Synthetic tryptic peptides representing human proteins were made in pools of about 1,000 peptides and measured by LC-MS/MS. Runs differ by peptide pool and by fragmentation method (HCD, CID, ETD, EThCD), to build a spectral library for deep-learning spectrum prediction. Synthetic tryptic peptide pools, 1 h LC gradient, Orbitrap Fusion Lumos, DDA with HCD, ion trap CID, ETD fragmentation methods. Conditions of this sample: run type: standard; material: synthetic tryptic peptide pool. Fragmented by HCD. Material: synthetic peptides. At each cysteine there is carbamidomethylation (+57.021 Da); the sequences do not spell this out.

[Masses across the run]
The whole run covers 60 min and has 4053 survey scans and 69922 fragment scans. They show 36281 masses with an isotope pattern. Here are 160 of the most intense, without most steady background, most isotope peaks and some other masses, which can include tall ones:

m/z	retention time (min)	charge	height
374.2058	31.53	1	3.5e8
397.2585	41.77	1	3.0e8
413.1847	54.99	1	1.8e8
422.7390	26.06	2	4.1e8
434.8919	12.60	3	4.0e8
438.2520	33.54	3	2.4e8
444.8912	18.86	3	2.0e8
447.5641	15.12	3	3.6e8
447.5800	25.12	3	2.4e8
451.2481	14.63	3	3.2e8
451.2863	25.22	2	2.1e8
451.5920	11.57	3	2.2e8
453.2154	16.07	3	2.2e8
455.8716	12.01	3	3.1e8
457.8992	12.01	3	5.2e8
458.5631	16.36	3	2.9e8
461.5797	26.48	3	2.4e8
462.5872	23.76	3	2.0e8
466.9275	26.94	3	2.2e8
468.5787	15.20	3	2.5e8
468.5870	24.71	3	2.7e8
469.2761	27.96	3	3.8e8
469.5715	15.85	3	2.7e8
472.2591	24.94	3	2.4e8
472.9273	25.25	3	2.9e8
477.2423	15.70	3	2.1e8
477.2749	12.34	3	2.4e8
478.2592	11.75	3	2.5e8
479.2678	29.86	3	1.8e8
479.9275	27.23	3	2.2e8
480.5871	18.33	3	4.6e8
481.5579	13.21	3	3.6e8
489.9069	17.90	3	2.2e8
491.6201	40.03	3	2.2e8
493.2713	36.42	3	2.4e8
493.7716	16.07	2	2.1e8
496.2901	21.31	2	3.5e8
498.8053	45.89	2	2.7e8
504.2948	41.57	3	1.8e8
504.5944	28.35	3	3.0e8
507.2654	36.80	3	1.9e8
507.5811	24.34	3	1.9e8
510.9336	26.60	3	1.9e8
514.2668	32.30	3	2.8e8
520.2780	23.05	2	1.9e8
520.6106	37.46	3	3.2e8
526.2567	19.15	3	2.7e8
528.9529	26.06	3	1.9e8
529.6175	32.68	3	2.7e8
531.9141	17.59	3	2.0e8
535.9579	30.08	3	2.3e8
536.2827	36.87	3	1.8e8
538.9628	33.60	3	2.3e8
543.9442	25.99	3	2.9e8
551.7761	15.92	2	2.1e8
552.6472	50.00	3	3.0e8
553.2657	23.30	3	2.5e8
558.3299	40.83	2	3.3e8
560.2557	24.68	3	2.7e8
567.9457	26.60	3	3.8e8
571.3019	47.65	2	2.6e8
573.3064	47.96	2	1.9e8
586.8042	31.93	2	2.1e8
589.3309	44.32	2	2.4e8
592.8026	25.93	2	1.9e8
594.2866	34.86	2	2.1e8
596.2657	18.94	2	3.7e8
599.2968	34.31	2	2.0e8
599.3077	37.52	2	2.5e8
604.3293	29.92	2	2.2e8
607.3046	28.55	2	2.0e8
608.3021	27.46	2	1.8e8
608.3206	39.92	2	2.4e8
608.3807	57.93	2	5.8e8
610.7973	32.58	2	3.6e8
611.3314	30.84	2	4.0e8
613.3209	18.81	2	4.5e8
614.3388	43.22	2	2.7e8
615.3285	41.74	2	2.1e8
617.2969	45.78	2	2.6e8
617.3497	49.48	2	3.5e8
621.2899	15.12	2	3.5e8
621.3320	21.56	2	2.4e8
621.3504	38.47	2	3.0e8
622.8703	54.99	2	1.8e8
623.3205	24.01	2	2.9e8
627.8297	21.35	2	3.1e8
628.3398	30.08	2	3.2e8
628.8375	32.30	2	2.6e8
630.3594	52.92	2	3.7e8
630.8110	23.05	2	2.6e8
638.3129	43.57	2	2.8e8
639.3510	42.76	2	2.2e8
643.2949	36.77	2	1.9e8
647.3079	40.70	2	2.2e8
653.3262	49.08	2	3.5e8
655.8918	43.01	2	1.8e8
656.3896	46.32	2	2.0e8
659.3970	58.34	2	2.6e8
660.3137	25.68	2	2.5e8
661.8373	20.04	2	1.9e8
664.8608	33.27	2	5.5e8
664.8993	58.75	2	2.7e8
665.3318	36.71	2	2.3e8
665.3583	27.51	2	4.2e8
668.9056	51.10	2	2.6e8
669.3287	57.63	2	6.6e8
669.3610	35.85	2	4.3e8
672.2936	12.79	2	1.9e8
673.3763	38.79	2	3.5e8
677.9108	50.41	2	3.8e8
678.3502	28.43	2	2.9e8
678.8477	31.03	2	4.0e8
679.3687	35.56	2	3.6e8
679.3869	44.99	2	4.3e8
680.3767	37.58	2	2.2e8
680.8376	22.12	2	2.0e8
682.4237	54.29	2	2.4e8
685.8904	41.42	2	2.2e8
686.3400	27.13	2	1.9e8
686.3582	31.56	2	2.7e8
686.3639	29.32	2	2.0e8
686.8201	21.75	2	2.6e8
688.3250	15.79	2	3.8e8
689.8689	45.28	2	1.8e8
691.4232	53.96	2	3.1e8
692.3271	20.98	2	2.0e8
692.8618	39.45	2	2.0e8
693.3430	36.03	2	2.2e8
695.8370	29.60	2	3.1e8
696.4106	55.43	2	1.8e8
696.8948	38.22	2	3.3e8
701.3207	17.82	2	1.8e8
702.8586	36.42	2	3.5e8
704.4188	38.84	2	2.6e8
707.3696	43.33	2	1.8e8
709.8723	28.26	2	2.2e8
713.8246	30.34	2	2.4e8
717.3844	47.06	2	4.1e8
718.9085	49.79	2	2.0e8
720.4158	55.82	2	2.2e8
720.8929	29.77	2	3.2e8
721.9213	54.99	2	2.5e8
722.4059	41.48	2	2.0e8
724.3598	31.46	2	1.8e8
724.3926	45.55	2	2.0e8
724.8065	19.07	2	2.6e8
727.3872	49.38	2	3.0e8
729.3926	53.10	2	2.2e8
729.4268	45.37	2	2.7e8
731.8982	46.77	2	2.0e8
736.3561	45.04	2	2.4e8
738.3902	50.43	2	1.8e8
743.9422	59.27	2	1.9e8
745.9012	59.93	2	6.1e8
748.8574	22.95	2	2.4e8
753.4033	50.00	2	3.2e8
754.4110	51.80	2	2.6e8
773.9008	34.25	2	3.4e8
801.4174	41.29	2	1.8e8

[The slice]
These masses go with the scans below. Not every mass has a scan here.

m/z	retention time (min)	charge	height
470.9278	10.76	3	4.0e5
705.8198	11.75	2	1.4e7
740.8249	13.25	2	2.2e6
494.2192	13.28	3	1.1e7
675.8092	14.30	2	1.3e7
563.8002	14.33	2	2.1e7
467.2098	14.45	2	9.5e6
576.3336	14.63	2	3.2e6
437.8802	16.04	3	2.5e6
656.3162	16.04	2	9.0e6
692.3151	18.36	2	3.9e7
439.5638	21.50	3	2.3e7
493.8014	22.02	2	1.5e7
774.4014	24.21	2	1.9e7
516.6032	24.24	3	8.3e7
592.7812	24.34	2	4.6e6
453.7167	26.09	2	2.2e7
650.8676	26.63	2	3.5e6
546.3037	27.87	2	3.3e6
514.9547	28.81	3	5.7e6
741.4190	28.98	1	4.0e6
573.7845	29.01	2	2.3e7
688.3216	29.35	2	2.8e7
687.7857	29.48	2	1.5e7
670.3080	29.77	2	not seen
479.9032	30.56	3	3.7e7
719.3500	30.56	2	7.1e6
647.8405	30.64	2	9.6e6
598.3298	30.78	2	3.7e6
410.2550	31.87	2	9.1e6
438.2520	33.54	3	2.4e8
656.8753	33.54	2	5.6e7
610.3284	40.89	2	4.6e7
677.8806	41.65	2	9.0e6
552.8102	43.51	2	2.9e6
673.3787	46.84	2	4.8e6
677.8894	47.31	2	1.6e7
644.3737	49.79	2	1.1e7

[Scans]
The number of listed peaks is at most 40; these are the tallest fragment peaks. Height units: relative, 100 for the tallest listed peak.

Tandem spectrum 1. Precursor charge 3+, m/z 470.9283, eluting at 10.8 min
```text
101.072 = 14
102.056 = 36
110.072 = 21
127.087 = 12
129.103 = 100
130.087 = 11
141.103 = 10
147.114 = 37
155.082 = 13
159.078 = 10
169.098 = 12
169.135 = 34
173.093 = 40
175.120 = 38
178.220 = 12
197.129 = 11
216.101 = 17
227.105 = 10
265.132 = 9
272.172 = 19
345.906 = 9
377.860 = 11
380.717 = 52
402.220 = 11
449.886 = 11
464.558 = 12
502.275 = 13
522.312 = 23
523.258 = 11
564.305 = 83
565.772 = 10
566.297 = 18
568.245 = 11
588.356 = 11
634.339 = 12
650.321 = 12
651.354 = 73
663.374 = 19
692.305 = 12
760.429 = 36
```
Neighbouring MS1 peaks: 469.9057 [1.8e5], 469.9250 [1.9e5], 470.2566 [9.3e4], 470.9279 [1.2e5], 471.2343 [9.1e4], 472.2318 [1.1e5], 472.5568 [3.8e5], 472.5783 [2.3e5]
Annotated peaks: none
Peptide candidates: no confident match

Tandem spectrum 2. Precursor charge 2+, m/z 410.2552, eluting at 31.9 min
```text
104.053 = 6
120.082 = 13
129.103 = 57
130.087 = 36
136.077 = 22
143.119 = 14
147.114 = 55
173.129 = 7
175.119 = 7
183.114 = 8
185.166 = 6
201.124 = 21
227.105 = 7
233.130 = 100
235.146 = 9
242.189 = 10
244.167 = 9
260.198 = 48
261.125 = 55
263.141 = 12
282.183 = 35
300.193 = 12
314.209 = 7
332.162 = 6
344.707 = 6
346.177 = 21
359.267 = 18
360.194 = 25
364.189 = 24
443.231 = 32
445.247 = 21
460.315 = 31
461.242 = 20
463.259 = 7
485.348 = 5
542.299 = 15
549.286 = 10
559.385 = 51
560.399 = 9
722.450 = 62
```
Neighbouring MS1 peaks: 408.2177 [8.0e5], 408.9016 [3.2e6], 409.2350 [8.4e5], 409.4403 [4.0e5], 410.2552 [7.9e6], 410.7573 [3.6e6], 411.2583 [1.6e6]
Annotated peaks:
147.11  y1
260.20  y2
359.27  y3
460.32  y4
559.39  y5
722.45  y6
261.13  b2
360.19  b3
461.24  b4
129.10  y1-H2O
130.09  y1-NH3
242.19  y2-H2O
443.23  b4-H2O
542.30  b5-H2O
233.13  a2
173.13  internal VT-CO
183.11  internal VT-H2O
201.12  internal VT
235.15  internal YV-CO
263.14  internal YV
282.18  internal VTV-H2O
300.19  internal VTV
314.21  internal TVL
346.18  internal YVT-H2O
364.19  internal YVT
463.26  internal YVTV
136.08  imm(Y)
Peptide candidates:
1. PYVTVLK - 99%

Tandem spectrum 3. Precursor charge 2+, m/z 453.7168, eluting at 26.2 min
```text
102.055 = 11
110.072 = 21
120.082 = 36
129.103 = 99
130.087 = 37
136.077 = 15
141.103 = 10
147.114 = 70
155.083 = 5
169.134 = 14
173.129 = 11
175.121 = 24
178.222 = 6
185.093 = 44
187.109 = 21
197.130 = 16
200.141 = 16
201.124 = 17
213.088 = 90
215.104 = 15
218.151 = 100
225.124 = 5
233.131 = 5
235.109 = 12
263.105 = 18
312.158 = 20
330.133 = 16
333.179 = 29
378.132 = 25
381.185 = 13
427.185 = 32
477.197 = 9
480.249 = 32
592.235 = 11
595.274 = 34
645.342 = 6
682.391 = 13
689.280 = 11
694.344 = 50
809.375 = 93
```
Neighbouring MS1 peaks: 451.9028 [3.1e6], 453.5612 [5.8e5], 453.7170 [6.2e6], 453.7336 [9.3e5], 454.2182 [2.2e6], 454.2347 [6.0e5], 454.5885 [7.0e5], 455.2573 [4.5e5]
Annotated peaks:
147.11  y1
218.15  y2
333.18  y3
480.25  y4
595.27  y5
694.34  y6
809.38  y7
213.09  b2
312.16  b3
427.19  b4
689.28  b6
129.10  y1-H2O
130.09  y1-NH3
200.14  y2-H2O
201.12  y2-NH3
185.09  a2
187.11  internal DV-CO
215.10  internal DV
235.11  internal DF-CO
263.11  internal DF
330.13  internal DVD
378.13  internal DFD
477.20  internal DVDF
120.08  imm(F)
Peptide candidates:
1. PDVDFDAK - 99%

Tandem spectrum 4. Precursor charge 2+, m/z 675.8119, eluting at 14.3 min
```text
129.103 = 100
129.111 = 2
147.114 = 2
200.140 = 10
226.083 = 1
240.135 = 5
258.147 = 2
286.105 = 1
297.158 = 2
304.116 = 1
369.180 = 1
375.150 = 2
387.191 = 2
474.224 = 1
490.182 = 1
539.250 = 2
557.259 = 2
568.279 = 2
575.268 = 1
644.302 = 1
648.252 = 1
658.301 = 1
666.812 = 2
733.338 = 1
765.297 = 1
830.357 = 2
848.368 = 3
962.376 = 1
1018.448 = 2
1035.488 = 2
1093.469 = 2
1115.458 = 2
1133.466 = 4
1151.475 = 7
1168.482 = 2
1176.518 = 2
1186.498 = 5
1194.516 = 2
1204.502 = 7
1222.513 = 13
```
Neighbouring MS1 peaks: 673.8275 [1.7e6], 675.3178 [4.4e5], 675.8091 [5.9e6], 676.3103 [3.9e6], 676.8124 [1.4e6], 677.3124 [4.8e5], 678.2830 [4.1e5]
Annotated peaks: none
Peptide candidates: no reliable match

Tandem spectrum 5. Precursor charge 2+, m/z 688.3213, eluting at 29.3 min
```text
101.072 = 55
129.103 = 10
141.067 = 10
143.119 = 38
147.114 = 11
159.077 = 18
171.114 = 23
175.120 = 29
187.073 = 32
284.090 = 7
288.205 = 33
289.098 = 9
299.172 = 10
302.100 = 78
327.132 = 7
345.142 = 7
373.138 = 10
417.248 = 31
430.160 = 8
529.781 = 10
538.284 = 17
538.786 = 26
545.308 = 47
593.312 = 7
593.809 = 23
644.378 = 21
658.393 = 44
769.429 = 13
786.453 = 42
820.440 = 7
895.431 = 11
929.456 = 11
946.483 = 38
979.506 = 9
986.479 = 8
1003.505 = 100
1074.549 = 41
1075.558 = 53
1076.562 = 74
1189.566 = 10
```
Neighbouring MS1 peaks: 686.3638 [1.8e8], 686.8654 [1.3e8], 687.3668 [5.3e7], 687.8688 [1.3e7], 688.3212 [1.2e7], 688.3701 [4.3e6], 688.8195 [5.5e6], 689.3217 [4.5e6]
Annotated peaks:
175.12  y1
288.21  y2
417.25  y3
545.31  y4
658.39  y5
786.45  y6
946.48  y7
1003.51  y8
1074.55  y9
1189.57  y10
187.07  b2
302.10  b3
373.14  b4
430.16  b5
769.43  y6-NH3
929.46  y7-NH3
986.48  y8-NH3
284.09  b3-H2O
159.08  a2
345.14  a4
289.10  internal CQ
101.07  imm(Q)
1075.56  y9+i
Peptide candidates:
1. ADDAGCQLQELR - 99%

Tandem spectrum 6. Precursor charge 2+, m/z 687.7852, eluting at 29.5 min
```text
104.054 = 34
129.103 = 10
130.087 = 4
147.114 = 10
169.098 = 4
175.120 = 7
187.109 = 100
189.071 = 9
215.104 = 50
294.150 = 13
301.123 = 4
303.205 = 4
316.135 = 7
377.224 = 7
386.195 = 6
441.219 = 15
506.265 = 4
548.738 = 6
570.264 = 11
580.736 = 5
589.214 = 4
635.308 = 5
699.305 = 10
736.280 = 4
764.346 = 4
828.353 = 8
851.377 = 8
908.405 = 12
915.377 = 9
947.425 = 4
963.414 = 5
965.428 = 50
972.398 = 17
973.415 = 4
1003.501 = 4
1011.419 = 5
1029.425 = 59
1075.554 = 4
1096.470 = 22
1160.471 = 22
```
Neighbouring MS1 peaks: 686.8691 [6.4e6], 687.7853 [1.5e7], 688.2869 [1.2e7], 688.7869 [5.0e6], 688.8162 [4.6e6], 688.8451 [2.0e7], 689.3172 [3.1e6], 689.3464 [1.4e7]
Annotated peaks:
147.11  y1
294.15  y2
441.22  y3
570.26  y4
699.31  y5
828.35  y6
915.38  y7
972.40  y8
1029.43  y9
1160.47  y10
580.74  y10²⁺
215.10  b2
129.10  y1-H2O
130.09  y1-NH3
377.22  y3-CH4SO
506.27  y4-CH4SO
635.31  y5-CH4SO
764.35  y6-CH4SO
851.38  y7-CH4SO
908.41  y8-CH4SO
965.43  y9-CH4SO
1011.42  y9-H2O
1096.47  y10-CH4SO
548.74  y10-CH4SO²⁺
187.11  a2
189.07  internal MG
104.05  imm(M)
973.42  y8+i
Peptide candidates:
1. DVMGGSEEEFM(+15.99)K - 99%

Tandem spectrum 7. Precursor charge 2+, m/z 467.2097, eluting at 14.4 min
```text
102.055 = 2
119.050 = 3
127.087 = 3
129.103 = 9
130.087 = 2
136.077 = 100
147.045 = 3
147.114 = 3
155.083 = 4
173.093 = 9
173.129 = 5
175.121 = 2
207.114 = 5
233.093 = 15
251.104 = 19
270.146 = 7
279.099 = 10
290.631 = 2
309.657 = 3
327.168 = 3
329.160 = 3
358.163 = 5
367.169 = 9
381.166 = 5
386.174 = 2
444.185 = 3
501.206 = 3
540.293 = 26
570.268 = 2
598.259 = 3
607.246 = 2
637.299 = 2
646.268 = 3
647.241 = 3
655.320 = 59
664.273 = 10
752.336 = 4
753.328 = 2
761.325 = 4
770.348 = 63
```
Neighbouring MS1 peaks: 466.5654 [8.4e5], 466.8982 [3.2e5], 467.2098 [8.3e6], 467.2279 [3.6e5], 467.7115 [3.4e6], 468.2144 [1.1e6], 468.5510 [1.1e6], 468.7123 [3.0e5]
Annotated peaks:
173.09  y2
270.15  y3
327.17  y4
540.29  y6
655.32  y7
770.35  y8
279.10  b2
607.25  b5
664.27  b6
761.33  b7
381.17  b7²⁺
155.08  y2-H2O
752.34  y8-H2O
753.33  y8-NH3
646.27  b6-H2O
647.24  b6-NH3
251.10  a2
329.16  internal DGR
386.17  internal DGRG
444.19  internal DDGR
136.08  imm(Y)
Peptide candidates:
1. YDDGRGPPG - 99%

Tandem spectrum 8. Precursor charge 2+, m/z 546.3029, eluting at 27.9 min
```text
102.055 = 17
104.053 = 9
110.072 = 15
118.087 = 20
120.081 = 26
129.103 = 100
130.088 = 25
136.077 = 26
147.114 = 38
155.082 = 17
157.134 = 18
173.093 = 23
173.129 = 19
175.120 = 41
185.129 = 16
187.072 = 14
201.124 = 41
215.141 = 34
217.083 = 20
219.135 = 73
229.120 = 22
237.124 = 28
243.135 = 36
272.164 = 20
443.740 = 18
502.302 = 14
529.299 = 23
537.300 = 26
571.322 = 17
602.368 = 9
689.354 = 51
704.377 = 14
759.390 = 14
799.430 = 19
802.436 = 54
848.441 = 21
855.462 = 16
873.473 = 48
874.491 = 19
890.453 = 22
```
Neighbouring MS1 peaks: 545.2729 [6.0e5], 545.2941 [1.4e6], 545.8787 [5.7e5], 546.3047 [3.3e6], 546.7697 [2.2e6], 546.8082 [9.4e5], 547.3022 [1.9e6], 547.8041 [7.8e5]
Annotated peaks:
118.09  y1
219.14  y2
689.35  b7
802.44  b8
873.47  b9
201.12  y2-H2O
272.16  y3-H2O
855.46  b9-H2O
537.30  p-H2O²⁺
102.06  imm(E)
874.49  b9+i
Peptide candidates:
1. KTVSSGELATV - 90%

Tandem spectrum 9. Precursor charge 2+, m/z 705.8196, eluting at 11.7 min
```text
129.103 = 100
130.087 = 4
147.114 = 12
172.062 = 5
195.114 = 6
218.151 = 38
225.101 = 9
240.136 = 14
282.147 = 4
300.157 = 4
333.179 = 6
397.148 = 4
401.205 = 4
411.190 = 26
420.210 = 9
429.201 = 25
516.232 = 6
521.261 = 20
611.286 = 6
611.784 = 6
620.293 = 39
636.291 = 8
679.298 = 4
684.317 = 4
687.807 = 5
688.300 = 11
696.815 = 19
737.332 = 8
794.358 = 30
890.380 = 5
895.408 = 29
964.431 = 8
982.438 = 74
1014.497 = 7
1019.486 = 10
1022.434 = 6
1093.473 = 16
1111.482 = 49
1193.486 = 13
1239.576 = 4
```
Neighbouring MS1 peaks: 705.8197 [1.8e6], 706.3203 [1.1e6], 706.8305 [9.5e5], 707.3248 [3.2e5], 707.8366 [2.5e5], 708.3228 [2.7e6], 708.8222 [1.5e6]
Annotated peaks:
147.11  y1
218.15  y2
333.18  y3
420.21  y4
521.26  y5
636.29  y6
737.33  y7
794.36  y8
895.41  y9
982.44  y10
1111.48  y11
1239.58  y12
620.29  y12²⁺
172.06  b1
300.16  b2
429.20  b3
516.23  b4
890.38  b8
1193.49  b11
129.10  y1-H2O
130.09  y1-NH3
964.43  y10-H2O
1093.47  y11-H2O
611.29  y12-H2O²⁺
611.78  y12-NH3²⁺
282.15  b2-H2O
411.19  b3-H2O
401.21  a3
696.82  p-H2O²⁺
Peptide candidates:
1. (+42.01)-EKESTGTDTSDAK - 90%

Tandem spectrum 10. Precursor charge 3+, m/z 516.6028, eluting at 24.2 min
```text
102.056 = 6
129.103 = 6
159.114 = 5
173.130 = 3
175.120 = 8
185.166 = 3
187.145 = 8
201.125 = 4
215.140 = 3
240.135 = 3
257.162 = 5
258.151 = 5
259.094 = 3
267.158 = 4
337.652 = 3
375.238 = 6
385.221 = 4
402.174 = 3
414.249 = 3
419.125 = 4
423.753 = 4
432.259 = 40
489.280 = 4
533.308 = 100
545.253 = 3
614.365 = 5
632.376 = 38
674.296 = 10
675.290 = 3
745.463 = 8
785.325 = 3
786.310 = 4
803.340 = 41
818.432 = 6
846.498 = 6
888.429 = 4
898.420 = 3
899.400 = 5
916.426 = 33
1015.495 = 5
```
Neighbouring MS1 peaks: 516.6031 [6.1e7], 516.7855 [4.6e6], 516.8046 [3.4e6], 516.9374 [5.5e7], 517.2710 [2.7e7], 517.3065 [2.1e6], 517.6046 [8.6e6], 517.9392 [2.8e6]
Annotated peaks:
175.12  y1
375.24  y3
432.26  y4
533.31  y5
267.16  y5²⁺
632.38  y6
745.46  y7
257.16  b2
385.22  b3
545.25  b4
674.30  b5
337.65  b5²⁺
803.34  b6
402.17  b6²⁺
916.43  b7
1015.50  b8
414.25  y4-H2O
258.15  y5-H2O²⁺
614.37  y6-H2O
240.14  b2-NH3
785.33  b6-H2O
786.31  b6-NH3
898.42  b7-H2O
899.40  b7-NH3
888.43  a7
173.13  internal VT-CO
201.13  internal VT
259.09  internal EE
419.13  internal CEE
102.06  imm(E)
675.29  b5+i
Peptide candidates:
1. KQQCEELVTGTVR - 99%

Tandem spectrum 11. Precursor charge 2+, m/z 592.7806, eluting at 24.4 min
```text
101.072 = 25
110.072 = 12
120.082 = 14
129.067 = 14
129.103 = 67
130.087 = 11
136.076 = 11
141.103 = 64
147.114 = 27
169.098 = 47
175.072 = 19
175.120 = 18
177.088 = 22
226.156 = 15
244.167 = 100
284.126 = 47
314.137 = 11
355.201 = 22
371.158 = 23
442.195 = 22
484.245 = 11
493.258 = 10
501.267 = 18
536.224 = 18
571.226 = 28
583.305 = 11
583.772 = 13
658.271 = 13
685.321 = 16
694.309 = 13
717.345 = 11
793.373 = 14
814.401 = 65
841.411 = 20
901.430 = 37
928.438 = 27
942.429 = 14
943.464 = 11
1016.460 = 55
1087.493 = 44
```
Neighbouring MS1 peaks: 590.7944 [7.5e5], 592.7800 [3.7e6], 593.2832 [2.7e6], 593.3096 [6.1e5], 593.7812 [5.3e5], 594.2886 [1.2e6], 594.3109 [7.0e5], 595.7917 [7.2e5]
Annotated peaks:
147.11  y1
244.17  y2
501.27  y4
717.35  y6
814.40  y7
901.43  y8
1016.46  y9
1087.49  y10
169.10  b2
284.13  b3
371.16  b4
129.10  y1-H2O
130.09  y1-NH3
226.16  y2-H2O
355.20  y3-H2O
484.25  y4-NH3
141.10  a2
583.77  p-H2O²⁺
314.14  internal PTD
442.20  internal PTDQ
101.07  imm(Q)
Peptide candidates:
1. PADSPTDQEPK - 99%

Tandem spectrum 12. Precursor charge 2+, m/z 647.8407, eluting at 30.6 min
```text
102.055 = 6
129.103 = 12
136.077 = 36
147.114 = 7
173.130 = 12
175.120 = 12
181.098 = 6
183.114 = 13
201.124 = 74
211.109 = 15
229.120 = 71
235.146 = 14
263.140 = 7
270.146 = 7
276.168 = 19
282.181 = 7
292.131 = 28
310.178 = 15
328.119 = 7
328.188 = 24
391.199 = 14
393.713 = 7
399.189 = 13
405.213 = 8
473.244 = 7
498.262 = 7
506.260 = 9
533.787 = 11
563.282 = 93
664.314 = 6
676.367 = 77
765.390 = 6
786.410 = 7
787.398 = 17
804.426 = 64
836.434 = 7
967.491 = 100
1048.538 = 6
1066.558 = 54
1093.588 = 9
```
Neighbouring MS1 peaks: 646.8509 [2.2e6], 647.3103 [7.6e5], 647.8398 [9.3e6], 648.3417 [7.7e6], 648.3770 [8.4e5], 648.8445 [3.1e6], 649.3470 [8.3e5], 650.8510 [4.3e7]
Annotated peaks:
175.12  y1
276.17  y2
405.21  y3
506.26  y4
563.28  y5
676.37  y6
804.43  y7
967.49  y8
1066.56  y9
533.79  y9²⁺
229.12  b2
328.19  b3
786.41  y7-H2O
787.40  y7-NH3
393.71  y7-H2O²⁺
211.11  b2-H2O
310.18  b3-H2O
473.24  b4-H2O
102.06  a1
201.12  a2
235.15  internal VY-CO
263.14  internal VY
292.13  internal YQ
391.20  internal VYQ
136.08  imm(Y)
Peptide candidates:
1. EVVYQIGTETR - 99%

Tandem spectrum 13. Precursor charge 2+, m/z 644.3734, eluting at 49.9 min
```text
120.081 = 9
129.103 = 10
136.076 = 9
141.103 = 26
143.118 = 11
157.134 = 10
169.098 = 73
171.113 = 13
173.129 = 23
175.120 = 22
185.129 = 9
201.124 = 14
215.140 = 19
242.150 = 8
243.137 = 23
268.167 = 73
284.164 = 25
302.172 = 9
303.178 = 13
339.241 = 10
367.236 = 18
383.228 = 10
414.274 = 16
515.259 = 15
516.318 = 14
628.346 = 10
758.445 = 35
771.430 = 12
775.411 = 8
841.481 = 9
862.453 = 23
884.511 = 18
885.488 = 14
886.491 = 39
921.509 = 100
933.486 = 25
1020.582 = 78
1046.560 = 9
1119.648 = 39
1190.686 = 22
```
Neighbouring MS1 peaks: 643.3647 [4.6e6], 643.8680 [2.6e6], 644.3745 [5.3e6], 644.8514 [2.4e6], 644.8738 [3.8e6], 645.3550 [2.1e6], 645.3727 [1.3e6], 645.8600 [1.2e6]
Annotated peaks:
175.12  y1
516.32  y4
758.45  y6
921.51  y7
1020.58  y8
1119.65  y9
1190.69  y10
169.10  b2
268.17  b3
367.24  b4
141.10  a2
339.24  a4
143.12  internal AV-CO
171.11  internal AV
215.14  internal IE-CO
243.14  internal IE
136.08  imm(Y)
Peptide candidates:
1. PAVVYIEILDR - 99%

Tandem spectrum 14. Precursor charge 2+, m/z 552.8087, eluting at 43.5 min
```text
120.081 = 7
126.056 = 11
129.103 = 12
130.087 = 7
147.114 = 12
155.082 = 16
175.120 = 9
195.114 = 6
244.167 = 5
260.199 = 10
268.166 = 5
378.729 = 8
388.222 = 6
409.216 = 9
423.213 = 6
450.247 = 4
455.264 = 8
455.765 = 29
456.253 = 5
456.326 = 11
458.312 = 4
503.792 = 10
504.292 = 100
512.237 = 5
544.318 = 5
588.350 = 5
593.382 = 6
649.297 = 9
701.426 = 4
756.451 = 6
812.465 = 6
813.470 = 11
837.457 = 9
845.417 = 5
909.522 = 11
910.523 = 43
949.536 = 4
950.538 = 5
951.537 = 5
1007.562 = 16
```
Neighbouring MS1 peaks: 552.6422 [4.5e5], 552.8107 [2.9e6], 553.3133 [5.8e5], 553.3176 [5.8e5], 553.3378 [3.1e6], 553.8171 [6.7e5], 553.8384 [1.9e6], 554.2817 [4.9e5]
Annotated peaks:
147.11  y1
260.20  y2
456.33  y4
593.38  y5
837.46  y7
950.54  y8
1007.56  y9
504.29  y9²⁺
155.08  b2
268.17  b3
512.24  b5
649.30  b6
845.42  b8
423.21  b8²⁺
129.10  y1-H2O
130.09  y1-NH3
951.54  y8+i
Peptide candidates:
1. PGIEDHPVLK - 99%

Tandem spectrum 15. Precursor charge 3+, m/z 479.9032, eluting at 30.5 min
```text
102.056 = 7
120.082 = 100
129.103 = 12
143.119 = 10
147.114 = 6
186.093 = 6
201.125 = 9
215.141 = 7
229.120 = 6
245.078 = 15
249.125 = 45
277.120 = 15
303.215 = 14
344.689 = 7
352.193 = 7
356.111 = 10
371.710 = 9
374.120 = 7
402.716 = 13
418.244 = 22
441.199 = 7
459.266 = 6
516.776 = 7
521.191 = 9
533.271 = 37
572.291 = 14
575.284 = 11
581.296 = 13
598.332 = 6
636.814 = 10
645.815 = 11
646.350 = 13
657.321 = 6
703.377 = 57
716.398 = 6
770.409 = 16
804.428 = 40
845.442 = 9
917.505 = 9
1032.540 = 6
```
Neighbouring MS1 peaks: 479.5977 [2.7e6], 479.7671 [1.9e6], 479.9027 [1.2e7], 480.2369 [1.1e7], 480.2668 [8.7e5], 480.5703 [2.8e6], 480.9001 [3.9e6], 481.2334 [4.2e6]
Annotated peaks:
147.11  y1
303.22  y2
418.24  y3
533.27  y4
646.35  y5
703.38  y6
352.19  y6²⁺
804.43  y7
402.72  y7²⁺
917.51  y8
1032.54  y9
516.78  y9²⁺
581.30  y10²⁺
645.82  y11²⁺
277.12  b2
521.19  b4
129.10  y1-H2O
572.29  y10-H2O²⁺
636.81  y11-H2O²⁺
249.13  a2
201.13  internal DL-CO
215.14  internal LT
229.12  internal DL
245.08  internal ED
356.11  internal EED-H2O
374.12  internal EED
102.06  imm(E)
120.08  imm(F)
Peptide candidates:
1. FEEDLTGIDDRK - 99%

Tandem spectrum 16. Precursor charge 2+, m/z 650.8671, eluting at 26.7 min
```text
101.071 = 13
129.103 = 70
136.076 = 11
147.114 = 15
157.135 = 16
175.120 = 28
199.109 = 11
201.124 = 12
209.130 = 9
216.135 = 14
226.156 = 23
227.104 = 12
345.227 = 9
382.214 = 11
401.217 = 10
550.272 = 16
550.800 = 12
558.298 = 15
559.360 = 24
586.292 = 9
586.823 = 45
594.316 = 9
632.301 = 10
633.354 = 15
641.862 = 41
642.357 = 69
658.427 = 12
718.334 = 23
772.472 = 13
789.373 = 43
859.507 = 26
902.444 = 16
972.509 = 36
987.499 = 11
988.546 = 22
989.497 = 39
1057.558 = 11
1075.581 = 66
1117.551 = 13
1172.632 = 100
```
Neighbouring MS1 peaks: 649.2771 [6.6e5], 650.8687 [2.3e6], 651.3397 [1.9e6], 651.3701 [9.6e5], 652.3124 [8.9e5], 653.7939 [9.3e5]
Annotated peaks:
175.12  y1
345.23  y3
559.36  y5
658.43  y6
772.47  y7
859.51  y8
988.55  y9
1075.58  y10
1172.63  y11
586.82  y11²⁺
226.16  b2
209.13  b2-NH3
641.86  p-H2O²⁺
642.36  p-NH3²⁺
201.12  internal VT
Peptide candidates:
1. KPSESNVTILGR - 99%

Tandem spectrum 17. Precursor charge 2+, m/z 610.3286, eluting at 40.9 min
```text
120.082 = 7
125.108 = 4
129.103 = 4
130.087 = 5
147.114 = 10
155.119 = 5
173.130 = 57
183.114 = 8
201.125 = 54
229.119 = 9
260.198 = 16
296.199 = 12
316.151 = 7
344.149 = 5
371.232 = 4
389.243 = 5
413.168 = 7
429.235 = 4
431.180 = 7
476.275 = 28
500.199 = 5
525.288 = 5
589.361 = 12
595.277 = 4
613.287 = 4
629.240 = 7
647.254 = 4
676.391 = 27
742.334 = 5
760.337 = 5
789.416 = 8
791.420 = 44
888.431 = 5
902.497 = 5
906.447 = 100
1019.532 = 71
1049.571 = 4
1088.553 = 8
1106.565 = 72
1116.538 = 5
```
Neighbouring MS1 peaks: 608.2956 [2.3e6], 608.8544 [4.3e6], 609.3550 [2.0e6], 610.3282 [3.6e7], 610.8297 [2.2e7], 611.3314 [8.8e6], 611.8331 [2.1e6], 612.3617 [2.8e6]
Annotated peaks:
147.11  y1
260.20  y2
389.24  y3
476.28  y4
589.36  y5
676.39  y6
791.42  y7
906.45  y8
1019.53  y9
1106.57  y10
201.13  b2
429.24  b4
129.10  y1-H2O
130.09  y1-NH3
371.23  y3-H2O
888.43  y8-H2O
1088.55  y10-H2O
183.11  b2-H2O
296.20  b3-H2O
613.29  b6-H2O
173.13  a2
229.12  internal LD
316.15  internal SLD
344.15  internal LDD
431.18  internal SLDD
Peptide candidates:
1. LSLDDSISEIK - 99%

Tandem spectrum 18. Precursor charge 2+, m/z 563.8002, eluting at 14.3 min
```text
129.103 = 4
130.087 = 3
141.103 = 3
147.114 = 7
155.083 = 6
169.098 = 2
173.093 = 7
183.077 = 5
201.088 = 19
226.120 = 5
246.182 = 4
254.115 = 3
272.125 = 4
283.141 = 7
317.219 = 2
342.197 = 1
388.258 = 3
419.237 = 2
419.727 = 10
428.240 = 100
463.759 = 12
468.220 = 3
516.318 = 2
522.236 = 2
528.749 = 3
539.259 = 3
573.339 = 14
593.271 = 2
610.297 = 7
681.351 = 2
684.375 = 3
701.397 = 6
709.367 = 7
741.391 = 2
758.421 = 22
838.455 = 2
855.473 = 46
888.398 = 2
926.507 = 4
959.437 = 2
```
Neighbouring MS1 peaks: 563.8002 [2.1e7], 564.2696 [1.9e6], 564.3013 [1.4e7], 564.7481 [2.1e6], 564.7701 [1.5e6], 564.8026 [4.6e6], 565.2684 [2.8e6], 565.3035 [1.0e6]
Annotated peaks:
147.11  y1
246.18  y2
317.22  y3
388.26  y4
516.32  y5
573.34  y6
701.40  y7
758.42  y8
855.47  y9
428.24  y9²⁺
926.51  y10
463.76  y10²⁺
201.09  b2
272.13  b3
129.10  y1-H2O
130.09  y1-NH3
684.38  y7-NH3
741.39  y8-NH3
419.73  y9-NH3²⁺
183.08  b2-H2O
254.12  b3-H2O
593.27  b7-H2O
173.09  a2
141.10  internal AP-CO
155.08  internal PG
169.10  internal AP
226.12  internal APG
283.14  internal PGQ
468.22  internal PGQGQ
539.26  internal PGQGQA
Peptide candidates:
1. EAAPGQGQAAVK - 99%

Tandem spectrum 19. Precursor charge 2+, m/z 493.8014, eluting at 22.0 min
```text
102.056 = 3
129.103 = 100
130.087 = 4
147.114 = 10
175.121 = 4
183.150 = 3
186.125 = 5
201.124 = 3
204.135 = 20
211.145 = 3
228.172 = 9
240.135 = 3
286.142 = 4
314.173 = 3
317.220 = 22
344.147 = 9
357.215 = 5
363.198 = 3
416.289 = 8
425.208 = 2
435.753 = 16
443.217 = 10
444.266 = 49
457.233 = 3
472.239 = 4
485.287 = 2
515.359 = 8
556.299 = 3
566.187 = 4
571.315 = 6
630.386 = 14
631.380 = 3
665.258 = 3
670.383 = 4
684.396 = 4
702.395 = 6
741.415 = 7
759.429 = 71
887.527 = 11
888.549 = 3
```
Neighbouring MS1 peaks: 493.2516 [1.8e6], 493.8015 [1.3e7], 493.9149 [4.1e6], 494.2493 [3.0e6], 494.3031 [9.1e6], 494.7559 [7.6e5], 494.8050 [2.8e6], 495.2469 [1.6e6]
Annotated peaks:
147.11  y1
204.14  y2
317.22  y3
416.29  y4
515.36  y5
630.39  y6
759.43  y7
887.53  y8
444.27  y8²⁺
228.17  b2
357.22  b3
472.24  b4
571.32  b5
670.38  b6
129.10  y1-H2O
130.09  y1-NH3
186.13  y2-H2O
741.42  y7-H2O
435.75  y8-NH3²⁺
211.15  b2-NH3
485.29  p-NH3²⁺
314.17  internal DVV
344.15  internal EDV
443.22  internal EDVV
102.06  imm(E)
631.38  y6+i
Peptide candidates:
1. VKEDVVLGK - 99%

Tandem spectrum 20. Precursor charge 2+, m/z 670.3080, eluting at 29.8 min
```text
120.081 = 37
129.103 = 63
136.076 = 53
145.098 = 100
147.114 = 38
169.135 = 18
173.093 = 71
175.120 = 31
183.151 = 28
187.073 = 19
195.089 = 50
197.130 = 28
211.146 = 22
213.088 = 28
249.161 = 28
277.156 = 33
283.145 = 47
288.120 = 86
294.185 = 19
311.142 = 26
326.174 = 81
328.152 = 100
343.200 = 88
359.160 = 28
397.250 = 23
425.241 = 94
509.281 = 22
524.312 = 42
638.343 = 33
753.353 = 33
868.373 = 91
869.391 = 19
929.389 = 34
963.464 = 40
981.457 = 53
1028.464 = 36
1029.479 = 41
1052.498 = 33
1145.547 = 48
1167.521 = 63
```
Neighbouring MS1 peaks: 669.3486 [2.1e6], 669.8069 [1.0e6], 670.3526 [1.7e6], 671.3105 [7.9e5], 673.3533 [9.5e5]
Annotated peaks:
147.11  y1
294.19  y2
509.28  y4
753.35  y6
868.37  y7
981.46  y8
1052.50  y9
1167.52  y10
173.09  b2
288.12  b3
359.16  b4
129.10  y1-H2O
277.16  y2-NH3
145.10  a2
187.07  internal AD
120.08  imm(F)
869.39  y7+i
Peptide candidates:
1. TADALDDENTFK - 99%

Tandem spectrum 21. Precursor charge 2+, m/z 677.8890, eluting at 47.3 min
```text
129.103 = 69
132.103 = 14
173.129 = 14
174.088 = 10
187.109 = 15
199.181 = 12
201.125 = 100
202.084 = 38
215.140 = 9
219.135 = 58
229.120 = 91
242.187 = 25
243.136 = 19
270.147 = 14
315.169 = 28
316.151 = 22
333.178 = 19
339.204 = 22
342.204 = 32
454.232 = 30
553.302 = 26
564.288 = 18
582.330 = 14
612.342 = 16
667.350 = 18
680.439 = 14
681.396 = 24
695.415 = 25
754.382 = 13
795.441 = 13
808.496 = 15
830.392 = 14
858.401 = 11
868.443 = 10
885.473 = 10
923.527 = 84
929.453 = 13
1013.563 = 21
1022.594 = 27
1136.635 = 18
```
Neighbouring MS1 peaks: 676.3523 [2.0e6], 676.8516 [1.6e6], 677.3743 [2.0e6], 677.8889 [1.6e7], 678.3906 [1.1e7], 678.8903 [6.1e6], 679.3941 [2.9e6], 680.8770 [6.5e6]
Annotated peaks:
132.10  y1
219.14  y2
333.18  y3
885.47  y8
1013.56  y9
229.12  b2
342.20  b3
680.44  b6
808.50  b7
923.53  b8
1022.59  b9
1136.64  b10
612.34  b11²⁺
315.17  y3-H2O
316.15  y3-NH3
868.44  y8-NH3
201.13  a2
174.09  internal NS-CO
202.08  internal NS
242.19  internal LK
339.20  internal PIQ
454.23  internal PIQD
553.30  internal PIQDV
667.35  internal PIQDVN
Peptide candidates:
1. DLLKPIQDVNSL - 99%

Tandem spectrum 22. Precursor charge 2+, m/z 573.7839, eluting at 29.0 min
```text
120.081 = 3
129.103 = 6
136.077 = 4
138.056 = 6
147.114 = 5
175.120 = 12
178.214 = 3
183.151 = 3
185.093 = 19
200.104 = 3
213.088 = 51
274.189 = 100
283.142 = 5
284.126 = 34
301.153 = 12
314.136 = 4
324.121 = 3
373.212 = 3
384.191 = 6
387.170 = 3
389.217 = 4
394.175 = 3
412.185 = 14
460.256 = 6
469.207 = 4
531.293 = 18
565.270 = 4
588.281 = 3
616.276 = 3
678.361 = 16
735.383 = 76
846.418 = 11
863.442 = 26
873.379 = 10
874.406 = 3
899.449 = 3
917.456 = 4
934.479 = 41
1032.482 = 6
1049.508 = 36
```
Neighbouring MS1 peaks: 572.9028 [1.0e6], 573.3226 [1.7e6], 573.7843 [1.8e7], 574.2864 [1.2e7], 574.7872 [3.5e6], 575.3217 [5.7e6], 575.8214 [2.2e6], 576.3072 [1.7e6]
Annotated peaks:
175.12  y1
274.19  y2
389.22  y3
460.26  y4
531.29  y5
678.36  y6
735.38  y7
863.44  y8
934.48  y9
1049.51  y10
213.09  b2
284.13  b3
412.19  b4
469.21  b5
616.28  b6
873.38  b9
846.42  y8-NH3
917.46  y9-NH3
1032.48  y10-NH3
394.18  b4-H2O
185.09  a2
384.19  a4
588.28  a6
565.27  p-NH3²⁺
200.10  internal AQ
120.08  imm(F)
Peptide candidates:
1. PDAQGFAADVR - 99%

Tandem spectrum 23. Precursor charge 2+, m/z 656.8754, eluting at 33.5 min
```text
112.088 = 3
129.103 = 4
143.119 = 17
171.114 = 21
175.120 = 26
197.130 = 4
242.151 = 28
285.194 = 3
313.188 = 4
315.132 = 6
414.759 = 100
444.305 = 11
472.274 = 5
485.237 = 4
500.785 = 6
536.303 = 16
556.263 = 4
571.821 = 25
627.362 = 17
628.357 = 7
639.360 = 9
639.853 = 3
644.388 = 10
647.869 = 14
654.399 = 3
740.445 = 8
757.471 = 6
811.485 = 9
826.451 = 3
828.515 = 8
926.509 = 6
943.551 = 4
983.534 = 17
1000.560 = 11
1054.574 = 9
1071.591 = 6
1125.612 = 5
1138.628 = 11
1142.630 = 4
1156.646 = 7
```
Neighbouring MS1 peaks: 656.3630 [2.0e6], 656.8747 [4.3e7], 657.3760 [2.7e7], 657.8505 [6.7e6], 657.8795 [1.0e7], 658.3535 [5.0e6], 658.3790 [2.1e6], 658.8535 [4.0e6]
Annotated peaks:
175.12  y1
444.31  y3
644.39  y5
757.47  y6
828.52  y7
414.76  y7²⁺
943.55  y8
472.27  y8²⁺
1000.56  y9
500.79  y9²⁺
1071.59  y10
536.30  y10²⁺
1142.63  y11
571.82  y11²⁺
628.36  y12²⁺
171.11  b2
242.15  b3
313.19  b4
485.24  b6
1138.63  b12
627.36  y5-NH3
740.45  y6-NH3
811.49  y7-NH3
926.51  y8-NH3
983.53  y9-NH3
1054.57  y10-NH3
1125.61  y11-NH3
143.12  a2
285.19  a4
647.87  p-H2O²⁺
315.13  internal AAGD
112.09  imm(R-NH3)
Peptide candidates:
1. GLAAGDAIAEIRR - 99%

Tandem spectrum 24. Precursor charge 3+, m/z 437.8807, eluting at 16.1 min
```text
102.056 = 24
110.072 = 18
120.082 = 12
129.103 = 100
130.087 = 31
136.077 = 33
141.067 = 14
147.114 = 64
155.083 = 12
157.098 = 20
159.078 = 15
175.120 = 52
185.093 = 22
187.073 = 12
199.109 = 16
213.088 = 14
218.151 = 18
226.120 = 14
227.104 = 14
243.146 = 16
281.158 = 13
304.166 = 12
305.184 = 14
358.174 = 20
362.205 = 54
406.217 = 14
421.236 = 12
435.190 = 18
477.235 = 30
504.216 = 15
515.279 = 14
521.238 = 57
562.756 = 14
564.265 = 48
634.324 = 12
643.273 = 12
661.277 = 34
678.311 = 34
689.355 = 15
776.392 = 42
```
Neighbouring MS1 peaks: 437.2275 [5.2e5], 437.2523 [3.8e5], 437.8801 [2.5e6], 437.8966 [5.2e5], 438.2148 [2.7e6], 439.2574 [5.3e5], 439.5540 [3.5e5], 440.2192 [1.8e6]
Annotated peaks:
147.11  y1
218.15  y2
305.18  y3
362.21  y4
477.24  y5
564.27  y6
678.31  y7
243.15  b2
358.17  b3
521.24  b4
634.32  b5
129.10  y1-H2O
130.09  y1-NH3
661.28  y7-NH3
226.12  b2-NH3
141.07  internal SA-H2O
159.08  internal SA
136.08  imm(Y)
Peptide candidates:
1. NKDYLNSDGSAK - 99%

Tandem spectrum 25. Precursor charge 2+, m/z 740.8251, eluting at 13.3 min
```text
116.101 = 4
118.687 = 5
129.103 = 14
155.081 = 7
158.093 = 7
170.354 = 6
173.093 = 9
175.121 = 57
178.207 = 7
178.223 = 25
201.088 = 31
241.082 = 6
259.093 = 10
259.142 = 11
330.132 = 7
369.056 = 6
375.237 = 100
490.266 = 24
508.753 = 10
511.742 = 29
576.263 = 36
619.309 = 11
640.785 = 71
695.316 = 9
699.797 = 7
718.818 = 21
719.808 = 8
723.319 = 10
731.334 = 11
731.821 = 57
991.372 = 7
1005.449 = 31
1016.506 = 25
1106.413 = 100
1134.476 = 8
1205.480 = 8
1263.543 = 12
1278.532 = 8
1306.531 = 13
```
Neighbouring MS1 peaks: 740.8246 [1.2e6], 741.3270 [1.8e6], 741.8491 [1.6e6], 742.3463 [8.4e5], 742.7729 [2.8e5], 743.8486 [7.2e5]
Annotated peaks:
175.12  y1
375.24  y3
490.27  y4
619.31  y5
511.74  y8²⁺
576.26  y9²⁺
640.79  y10²⁺
201.09  b2
330.13  b3
1106.41  b9
1205.48  b10
1306.53  b11
158.09  y1-NH3
259.14  y2-NH3
1005.45  y8-NH3
1263.54  y10-NH3
173.09  a2
1278.53  a11
731.82  p-H2O²⁺
241.08  internal EE-H2O
259.09  internal EE
Peptide candidates:
1. AEEESCREDVTR - 99%

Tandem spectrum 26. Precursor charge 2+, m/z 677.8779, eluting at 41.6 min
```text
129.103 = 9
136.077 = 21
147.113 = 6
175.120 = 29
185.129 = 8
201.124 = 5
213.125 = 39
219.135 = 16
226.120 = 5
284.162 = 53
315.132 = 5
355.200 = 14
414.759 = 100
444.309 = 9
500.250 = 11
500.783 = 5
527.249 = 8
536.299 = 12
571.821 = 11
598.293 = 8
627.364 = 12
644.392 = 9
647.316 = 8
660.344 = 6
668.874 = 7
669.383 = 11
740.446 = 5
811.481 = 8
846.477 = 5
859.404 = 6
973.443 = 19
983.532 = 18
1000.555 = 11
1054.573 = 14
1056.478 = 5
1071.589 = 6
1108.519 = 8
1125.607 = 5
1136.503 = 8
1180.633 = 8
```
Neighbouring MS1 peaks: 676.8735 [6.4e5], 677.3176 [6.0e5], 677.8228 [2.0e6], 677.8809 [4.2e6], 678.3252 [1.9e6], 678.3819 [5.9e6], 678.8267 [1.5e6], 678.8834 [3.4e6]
Compared with scan 23, this peptide measures about 42.00 Da heavier. Shared peaks include that scan's y3, y5, y7²⁺, y9, y9²⁺, y10, y10²⁺ and y11²⁺. Shifted by that mass: that scan's b2 to 213.13, b3 to 284.16, b4 to 355.20, b6 to 527.25, b12 to 1180.63.
Annotated peaks:
175.12  y1
444.31  y3
644.39  y5
414.76  y7²⁺
1000.56  y9
500.78  y9²⁺
1071.59  y10
536.30  y10²⁺
571.82  y11²⁺
213.13  b2
284.16  b3
355.20  b4
527.25  b6
598.29  b7
1180.63  b12
627.36  y5-NH3
740.45  y6-NH3
811.48  y7-NH3
983.53  y9-NH3
1054.57  y10-NH3
1125.61  y11-NH3
185.13  a2
668.87  p-H2O²⁺
315.13  internal AAGD
Peptide candidates:
1. (+42.01)-GLAAGDAIAEIRR - 90%

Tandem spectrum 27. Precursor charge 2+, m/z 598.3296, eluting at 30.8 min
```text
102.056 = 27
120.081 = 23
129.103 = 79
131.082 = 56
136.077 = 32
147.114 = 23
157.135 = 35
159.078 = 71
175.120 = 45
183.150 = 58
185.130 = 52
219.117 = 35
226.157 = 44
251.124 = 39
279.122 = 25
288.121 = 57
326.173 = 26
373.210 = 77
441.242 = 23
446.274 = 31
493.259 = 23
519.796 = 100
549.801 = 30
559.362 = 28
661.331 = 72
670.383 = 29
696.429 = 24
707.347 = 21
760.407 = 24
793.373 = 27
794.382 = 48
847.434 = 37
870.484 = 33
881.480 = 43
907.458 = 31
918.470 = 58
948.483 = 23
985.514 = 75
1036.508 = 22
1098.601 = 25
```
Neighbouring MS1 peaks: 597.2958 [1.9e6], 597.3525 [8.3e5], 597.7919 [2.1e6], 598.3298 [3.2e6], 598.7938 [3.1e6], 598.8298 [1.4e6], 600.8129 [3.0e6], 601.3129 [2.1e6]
Annotated peaks:
175.12  y1
446.27  y4
559.36  y5
696.43  y6
870.48  y8
985.51  y9
493.26  y9²⁺
1098.60  y10
549.80  y10²⁺
326.17  b3
183.15  a2
Peptide candidates:
1. PLDSSHIASIR - 99%

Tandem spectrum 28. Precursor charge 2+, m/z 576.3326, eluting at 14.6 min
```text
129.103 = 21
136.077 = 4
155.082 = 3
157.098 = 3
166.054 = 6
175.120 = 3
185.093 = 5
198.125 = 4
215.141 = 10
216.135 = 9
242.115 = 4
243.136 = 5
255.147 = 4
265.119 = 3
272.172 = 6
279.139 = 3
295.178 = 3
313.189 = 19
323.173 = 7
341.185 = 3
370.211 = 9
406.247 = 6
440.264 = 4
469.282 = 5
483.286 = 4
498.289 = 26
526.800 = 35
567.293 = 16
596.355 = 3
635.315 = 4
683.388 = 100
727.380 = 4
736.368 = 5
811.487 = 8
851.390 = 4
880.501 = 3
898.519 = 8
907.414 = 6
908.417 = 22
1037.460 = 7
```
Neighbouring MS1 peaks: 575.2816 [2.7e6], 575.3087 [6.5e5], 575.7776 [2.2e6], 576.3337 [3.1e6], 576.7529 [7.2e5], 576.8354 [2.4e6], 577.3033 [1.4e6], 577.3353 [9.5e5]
Annotated peaks:
175.12  y1
272.17  y2
683.39  y6
811.49  y7
406.25  y7²⁺
898.52  y8
498.29  y9²⁺
526.80  y10²⁺
157.10  b2
341.19  b4
469.28  b5
880.50  b9
255.15  y2-NH3
323.17  b4-H2O
129.10  a2
313.19  a4
155.08  internal GP
185.09  internal PS
198.13  internal SK-H2O
216.14  internal SK
242.12  internal GPS
370.21  internal GPSK
Peptide candidates:
1. VGPSKPVSQPR - 99%

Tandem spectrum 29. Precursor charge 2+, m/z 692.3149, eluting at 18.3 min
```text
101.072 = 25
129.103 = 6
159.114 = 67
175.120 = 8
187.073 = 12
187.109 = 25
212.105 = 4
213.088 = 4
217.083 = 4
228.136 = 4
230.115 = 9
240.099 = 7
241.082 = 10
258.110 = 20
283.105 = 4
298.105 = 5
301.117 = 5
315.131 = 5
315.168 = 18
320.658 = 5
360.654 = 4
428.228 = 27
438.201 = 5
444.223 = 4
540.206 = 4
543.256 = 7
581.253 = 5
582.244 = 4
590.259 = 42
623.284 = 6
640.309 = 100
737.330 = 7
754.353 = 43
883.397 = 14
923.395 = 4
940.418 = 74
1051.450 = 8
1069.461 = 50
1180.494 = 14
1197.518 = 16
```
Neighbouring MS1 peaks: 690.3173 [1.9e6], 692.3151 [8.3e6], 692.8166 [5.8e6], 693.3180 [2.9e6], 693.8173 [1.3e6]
Annotated peaks:
175.12  y1
428.23  y4
543.26  y5
640.31  y6
320.66  y6²⁺
754.35  y7
883.40  y8
940.42  y9
1069.46  y10
1197.52  y11
187.11  b2
315.17  b3
623.28  y6-NH3
737.33  y7-NH3
923.40  y9-NH3
1051.45  y10-H2O
1180.49  y11-NH3
590.26  y11-H2O²⁺
159.11  a2
187.07  internal EG
212.11  internal NP
213.09  internal PD
228.14  internal VQ
230.12  internal QE-CO
240.10  internal QE-H2O
258.11  internal QE
283.11  internal GEN-H2O
301.12  internal GEN
315.13  internal QEG
101.07  imm(Q)
Peptide candidates:
1. SVQEGENPDD(-18.01)GVR - 85%

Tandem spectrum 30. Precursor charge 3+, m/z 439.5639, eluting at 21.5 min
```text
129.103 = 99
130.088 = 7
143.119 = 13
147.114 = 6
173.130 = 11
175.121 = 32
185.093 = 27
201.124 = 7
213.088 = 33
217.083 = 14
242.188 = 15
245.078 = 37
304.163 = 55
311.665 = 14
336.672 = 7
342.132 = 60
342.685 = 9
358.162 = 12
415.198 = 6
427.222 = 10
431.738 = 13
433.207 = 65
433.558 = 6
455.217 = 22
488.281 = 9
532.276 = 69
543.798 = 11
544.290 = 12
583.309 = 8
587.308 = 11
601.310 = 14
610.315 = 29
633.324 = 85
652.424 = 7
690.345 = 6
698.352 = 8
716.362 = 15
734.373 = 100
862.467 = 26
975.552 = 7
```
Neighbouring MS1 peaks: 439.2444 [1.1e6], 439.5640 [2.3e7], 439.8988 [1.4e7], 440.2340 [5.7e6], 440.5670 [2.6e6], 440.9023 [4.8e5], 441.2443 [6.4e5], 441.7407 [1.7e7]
Annotated peaks:
175.12  y1
304.16  y2
433.21  y3
532.28  y4
633.32  y5
734.37  y6
862.47  y7
431.74  y7²⁺
975.55  y8
488.28  y8²⁺
610.32  y10²⁺
213.09  b2
342.13  b3
455.22  b4
583.31  b5
342.69  b6²⁺
415.20  y3-H2O
716.36  y6-H2O
543.80  y9-H2O²⁺
544.29  y9-NH3²⁺
601.31  y10-H2O²⁺
185.09  a2
427.22  a4
433.56  p-H2O³⁺
173.13  internal TV-CO
201.12  internal TV
217.08  internal DE-CO
242.19  internal LK
245.08  internal DE
358.16  internal DEL
Peptide candidates:
1. PDELKTTVEER - 99%

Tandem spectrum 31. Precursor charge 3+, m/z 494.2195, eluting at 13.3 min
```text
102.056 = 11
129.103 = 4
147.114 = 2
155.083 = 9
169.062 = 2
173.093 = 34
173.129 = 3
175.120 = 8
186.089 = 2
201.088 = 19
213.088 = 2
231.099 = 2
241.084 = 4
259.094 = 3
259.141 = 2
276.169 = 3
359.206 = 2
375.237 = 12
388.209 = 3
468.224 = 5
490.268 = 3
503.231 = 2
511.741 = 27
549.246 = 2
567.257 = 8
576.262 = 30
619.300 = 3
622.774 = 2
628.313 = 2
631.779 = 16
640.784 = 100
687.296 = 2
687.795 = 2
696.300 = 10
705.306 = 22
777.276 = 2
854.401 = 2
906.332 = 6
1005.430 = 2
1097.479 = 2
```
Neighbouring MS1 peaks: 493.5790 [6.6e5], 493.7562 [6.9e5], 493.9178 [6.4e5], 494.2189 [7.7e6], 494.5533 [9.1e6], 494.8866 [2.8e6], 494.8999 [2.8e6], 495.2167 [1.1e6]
Same neutral mass as scan 25, in a different charge state and at about the same time. Recurring here: scan 25's b2, y1, y3, y4, y8²⁺, y9²⁺ and y10²⁺.
Annotated peaks:
175.12  y1
276.17  y2
375.24  y3
490.27  y4
388.21  y6²⁺
468.22  y7²⁺
511.74  y8²⁺
576.26  y9²⁺
640.78  y10²⁺
705.31  y11²⁺
201.09  b2
259.14  y2-NH3
503.23  y8-NH3²⁺
567.26  y9-H2O²⁺
631.78  y10-H2O²⁺
696.30  y11-H2O²⁺
173.09  a2
231.10  internal EE-CO
241.08  internal EE-H2O
259.09  internal EE
102.06  imm(E)
Peptide candidates:
1. AEEESCREDVTR - 99%

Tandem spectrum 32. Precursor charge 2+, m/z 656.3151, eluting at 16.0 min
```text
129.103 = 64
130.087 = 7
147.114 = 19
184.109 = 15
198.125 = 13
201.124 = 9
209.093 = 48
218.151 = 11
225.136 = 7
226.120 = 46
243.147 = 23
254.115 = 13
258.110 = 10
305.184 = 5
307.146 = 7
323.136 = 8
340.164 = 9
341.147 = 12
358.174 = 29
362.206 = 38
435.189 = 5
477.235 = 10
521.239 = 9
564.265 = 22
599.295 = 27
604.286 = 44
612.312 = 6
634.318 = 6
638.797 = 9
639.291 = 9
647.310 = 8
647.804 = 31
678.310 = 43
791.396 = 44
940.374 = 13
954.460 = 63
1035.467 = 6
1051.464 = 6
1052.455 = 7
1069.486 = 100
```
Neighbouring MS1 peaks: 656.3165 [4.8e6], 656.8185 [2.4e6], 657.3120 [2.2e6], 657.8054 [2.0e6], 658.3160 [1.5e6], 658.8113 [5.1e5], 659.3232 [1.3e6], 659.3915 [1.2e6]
Same neutral mass as scan 24, at another charge and at about the same time. Shared peaks include that scan's b5, y1, y2, y3, y4, y5, y6 and y7.
Annotated peaks:
147.11  y1
218.15  y2
305.18  y3
362.21  y4
477.24  y5
564.27  y6
678.31  y7
791.40  y8
954.46  y9
1069.49  y10
599.30  y11²⁺
243.15  b2
358.17  b3
521.24  b4
634.32  b5
129.10  y1-H2O
130.09  y1-NH3
201.12  y2-NH3
1052.46  y10-NH3
225.14  b2-H2O
226.12  b2-NH3
340.16  b3-H2O
341.15  b3-NH3
647.31  p-H2O²⁺
647.80  p-NH3²⁺
Peptide candidates:
1. NKDYLNSDGSAK - 99%

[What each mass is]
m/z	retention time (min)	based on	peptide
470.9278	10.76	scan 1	unknown
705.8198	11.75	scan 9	(+42.01)-EKESTGTDTSDAK
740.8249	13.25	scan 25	AEEESCREDVTR
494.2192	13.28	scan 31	AEEESCREDVTR
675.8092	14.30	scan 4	unknown
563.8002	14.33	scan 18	EAAPGQGQAAVK
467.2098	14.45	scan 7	YDDGRGPPG
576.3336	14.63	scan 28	VGPSKPVSQPR
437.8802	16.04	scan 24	NKDYLNSDGSAK
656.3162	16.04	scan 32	NKDYLNSDGSAK
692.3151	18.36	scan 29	SVQEGENPDD(-18.01)GVR
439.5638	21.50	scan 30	PDELKTTVEER
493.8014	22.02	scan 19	VKEDVVLGK
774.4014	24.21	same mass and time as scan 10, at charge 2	KQQCEELVTGTVR
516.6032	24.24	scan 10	KQQCEELVTGTVR
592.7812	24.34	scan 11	PADSPTDQEPK
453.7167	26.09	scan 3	PDVDFDAK
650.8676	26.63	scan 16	KPSESNVTILGR
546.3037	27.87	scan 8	KTVSSGELATV
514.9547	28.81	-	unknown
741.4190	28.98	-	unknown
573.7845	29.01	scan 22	PDAQGFAADVR
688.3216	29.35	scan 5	ADDAGCQLQELR
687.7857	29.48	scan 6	DVMGGSEEEFM(+15.99)K
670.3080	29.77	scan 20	TADALDDENTFK
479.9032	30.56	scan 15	FEEDLTGIDDRK
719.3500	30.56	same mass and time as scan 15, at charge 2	FEEDLTGIDDRK
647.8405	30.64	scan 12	EVVYQIGTETR
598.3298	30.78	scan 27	PLDSSHIASIR
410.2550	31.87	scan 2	PYVTVLK
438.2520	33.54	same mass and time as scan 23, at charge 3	GLAAGDAIAEIRR
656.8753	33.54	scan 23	GLAAGDAIAEIRR
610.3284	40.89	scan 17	LSLDDSISEIK
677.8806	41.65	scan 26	(+42.01)-GLAAGDAIAEIRR
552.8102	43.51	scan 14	PGIEDHPVLK
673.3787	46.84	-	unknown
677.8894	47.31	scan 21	DLLKPIQDVNSL
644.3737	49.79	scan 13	PAVVYIEILDR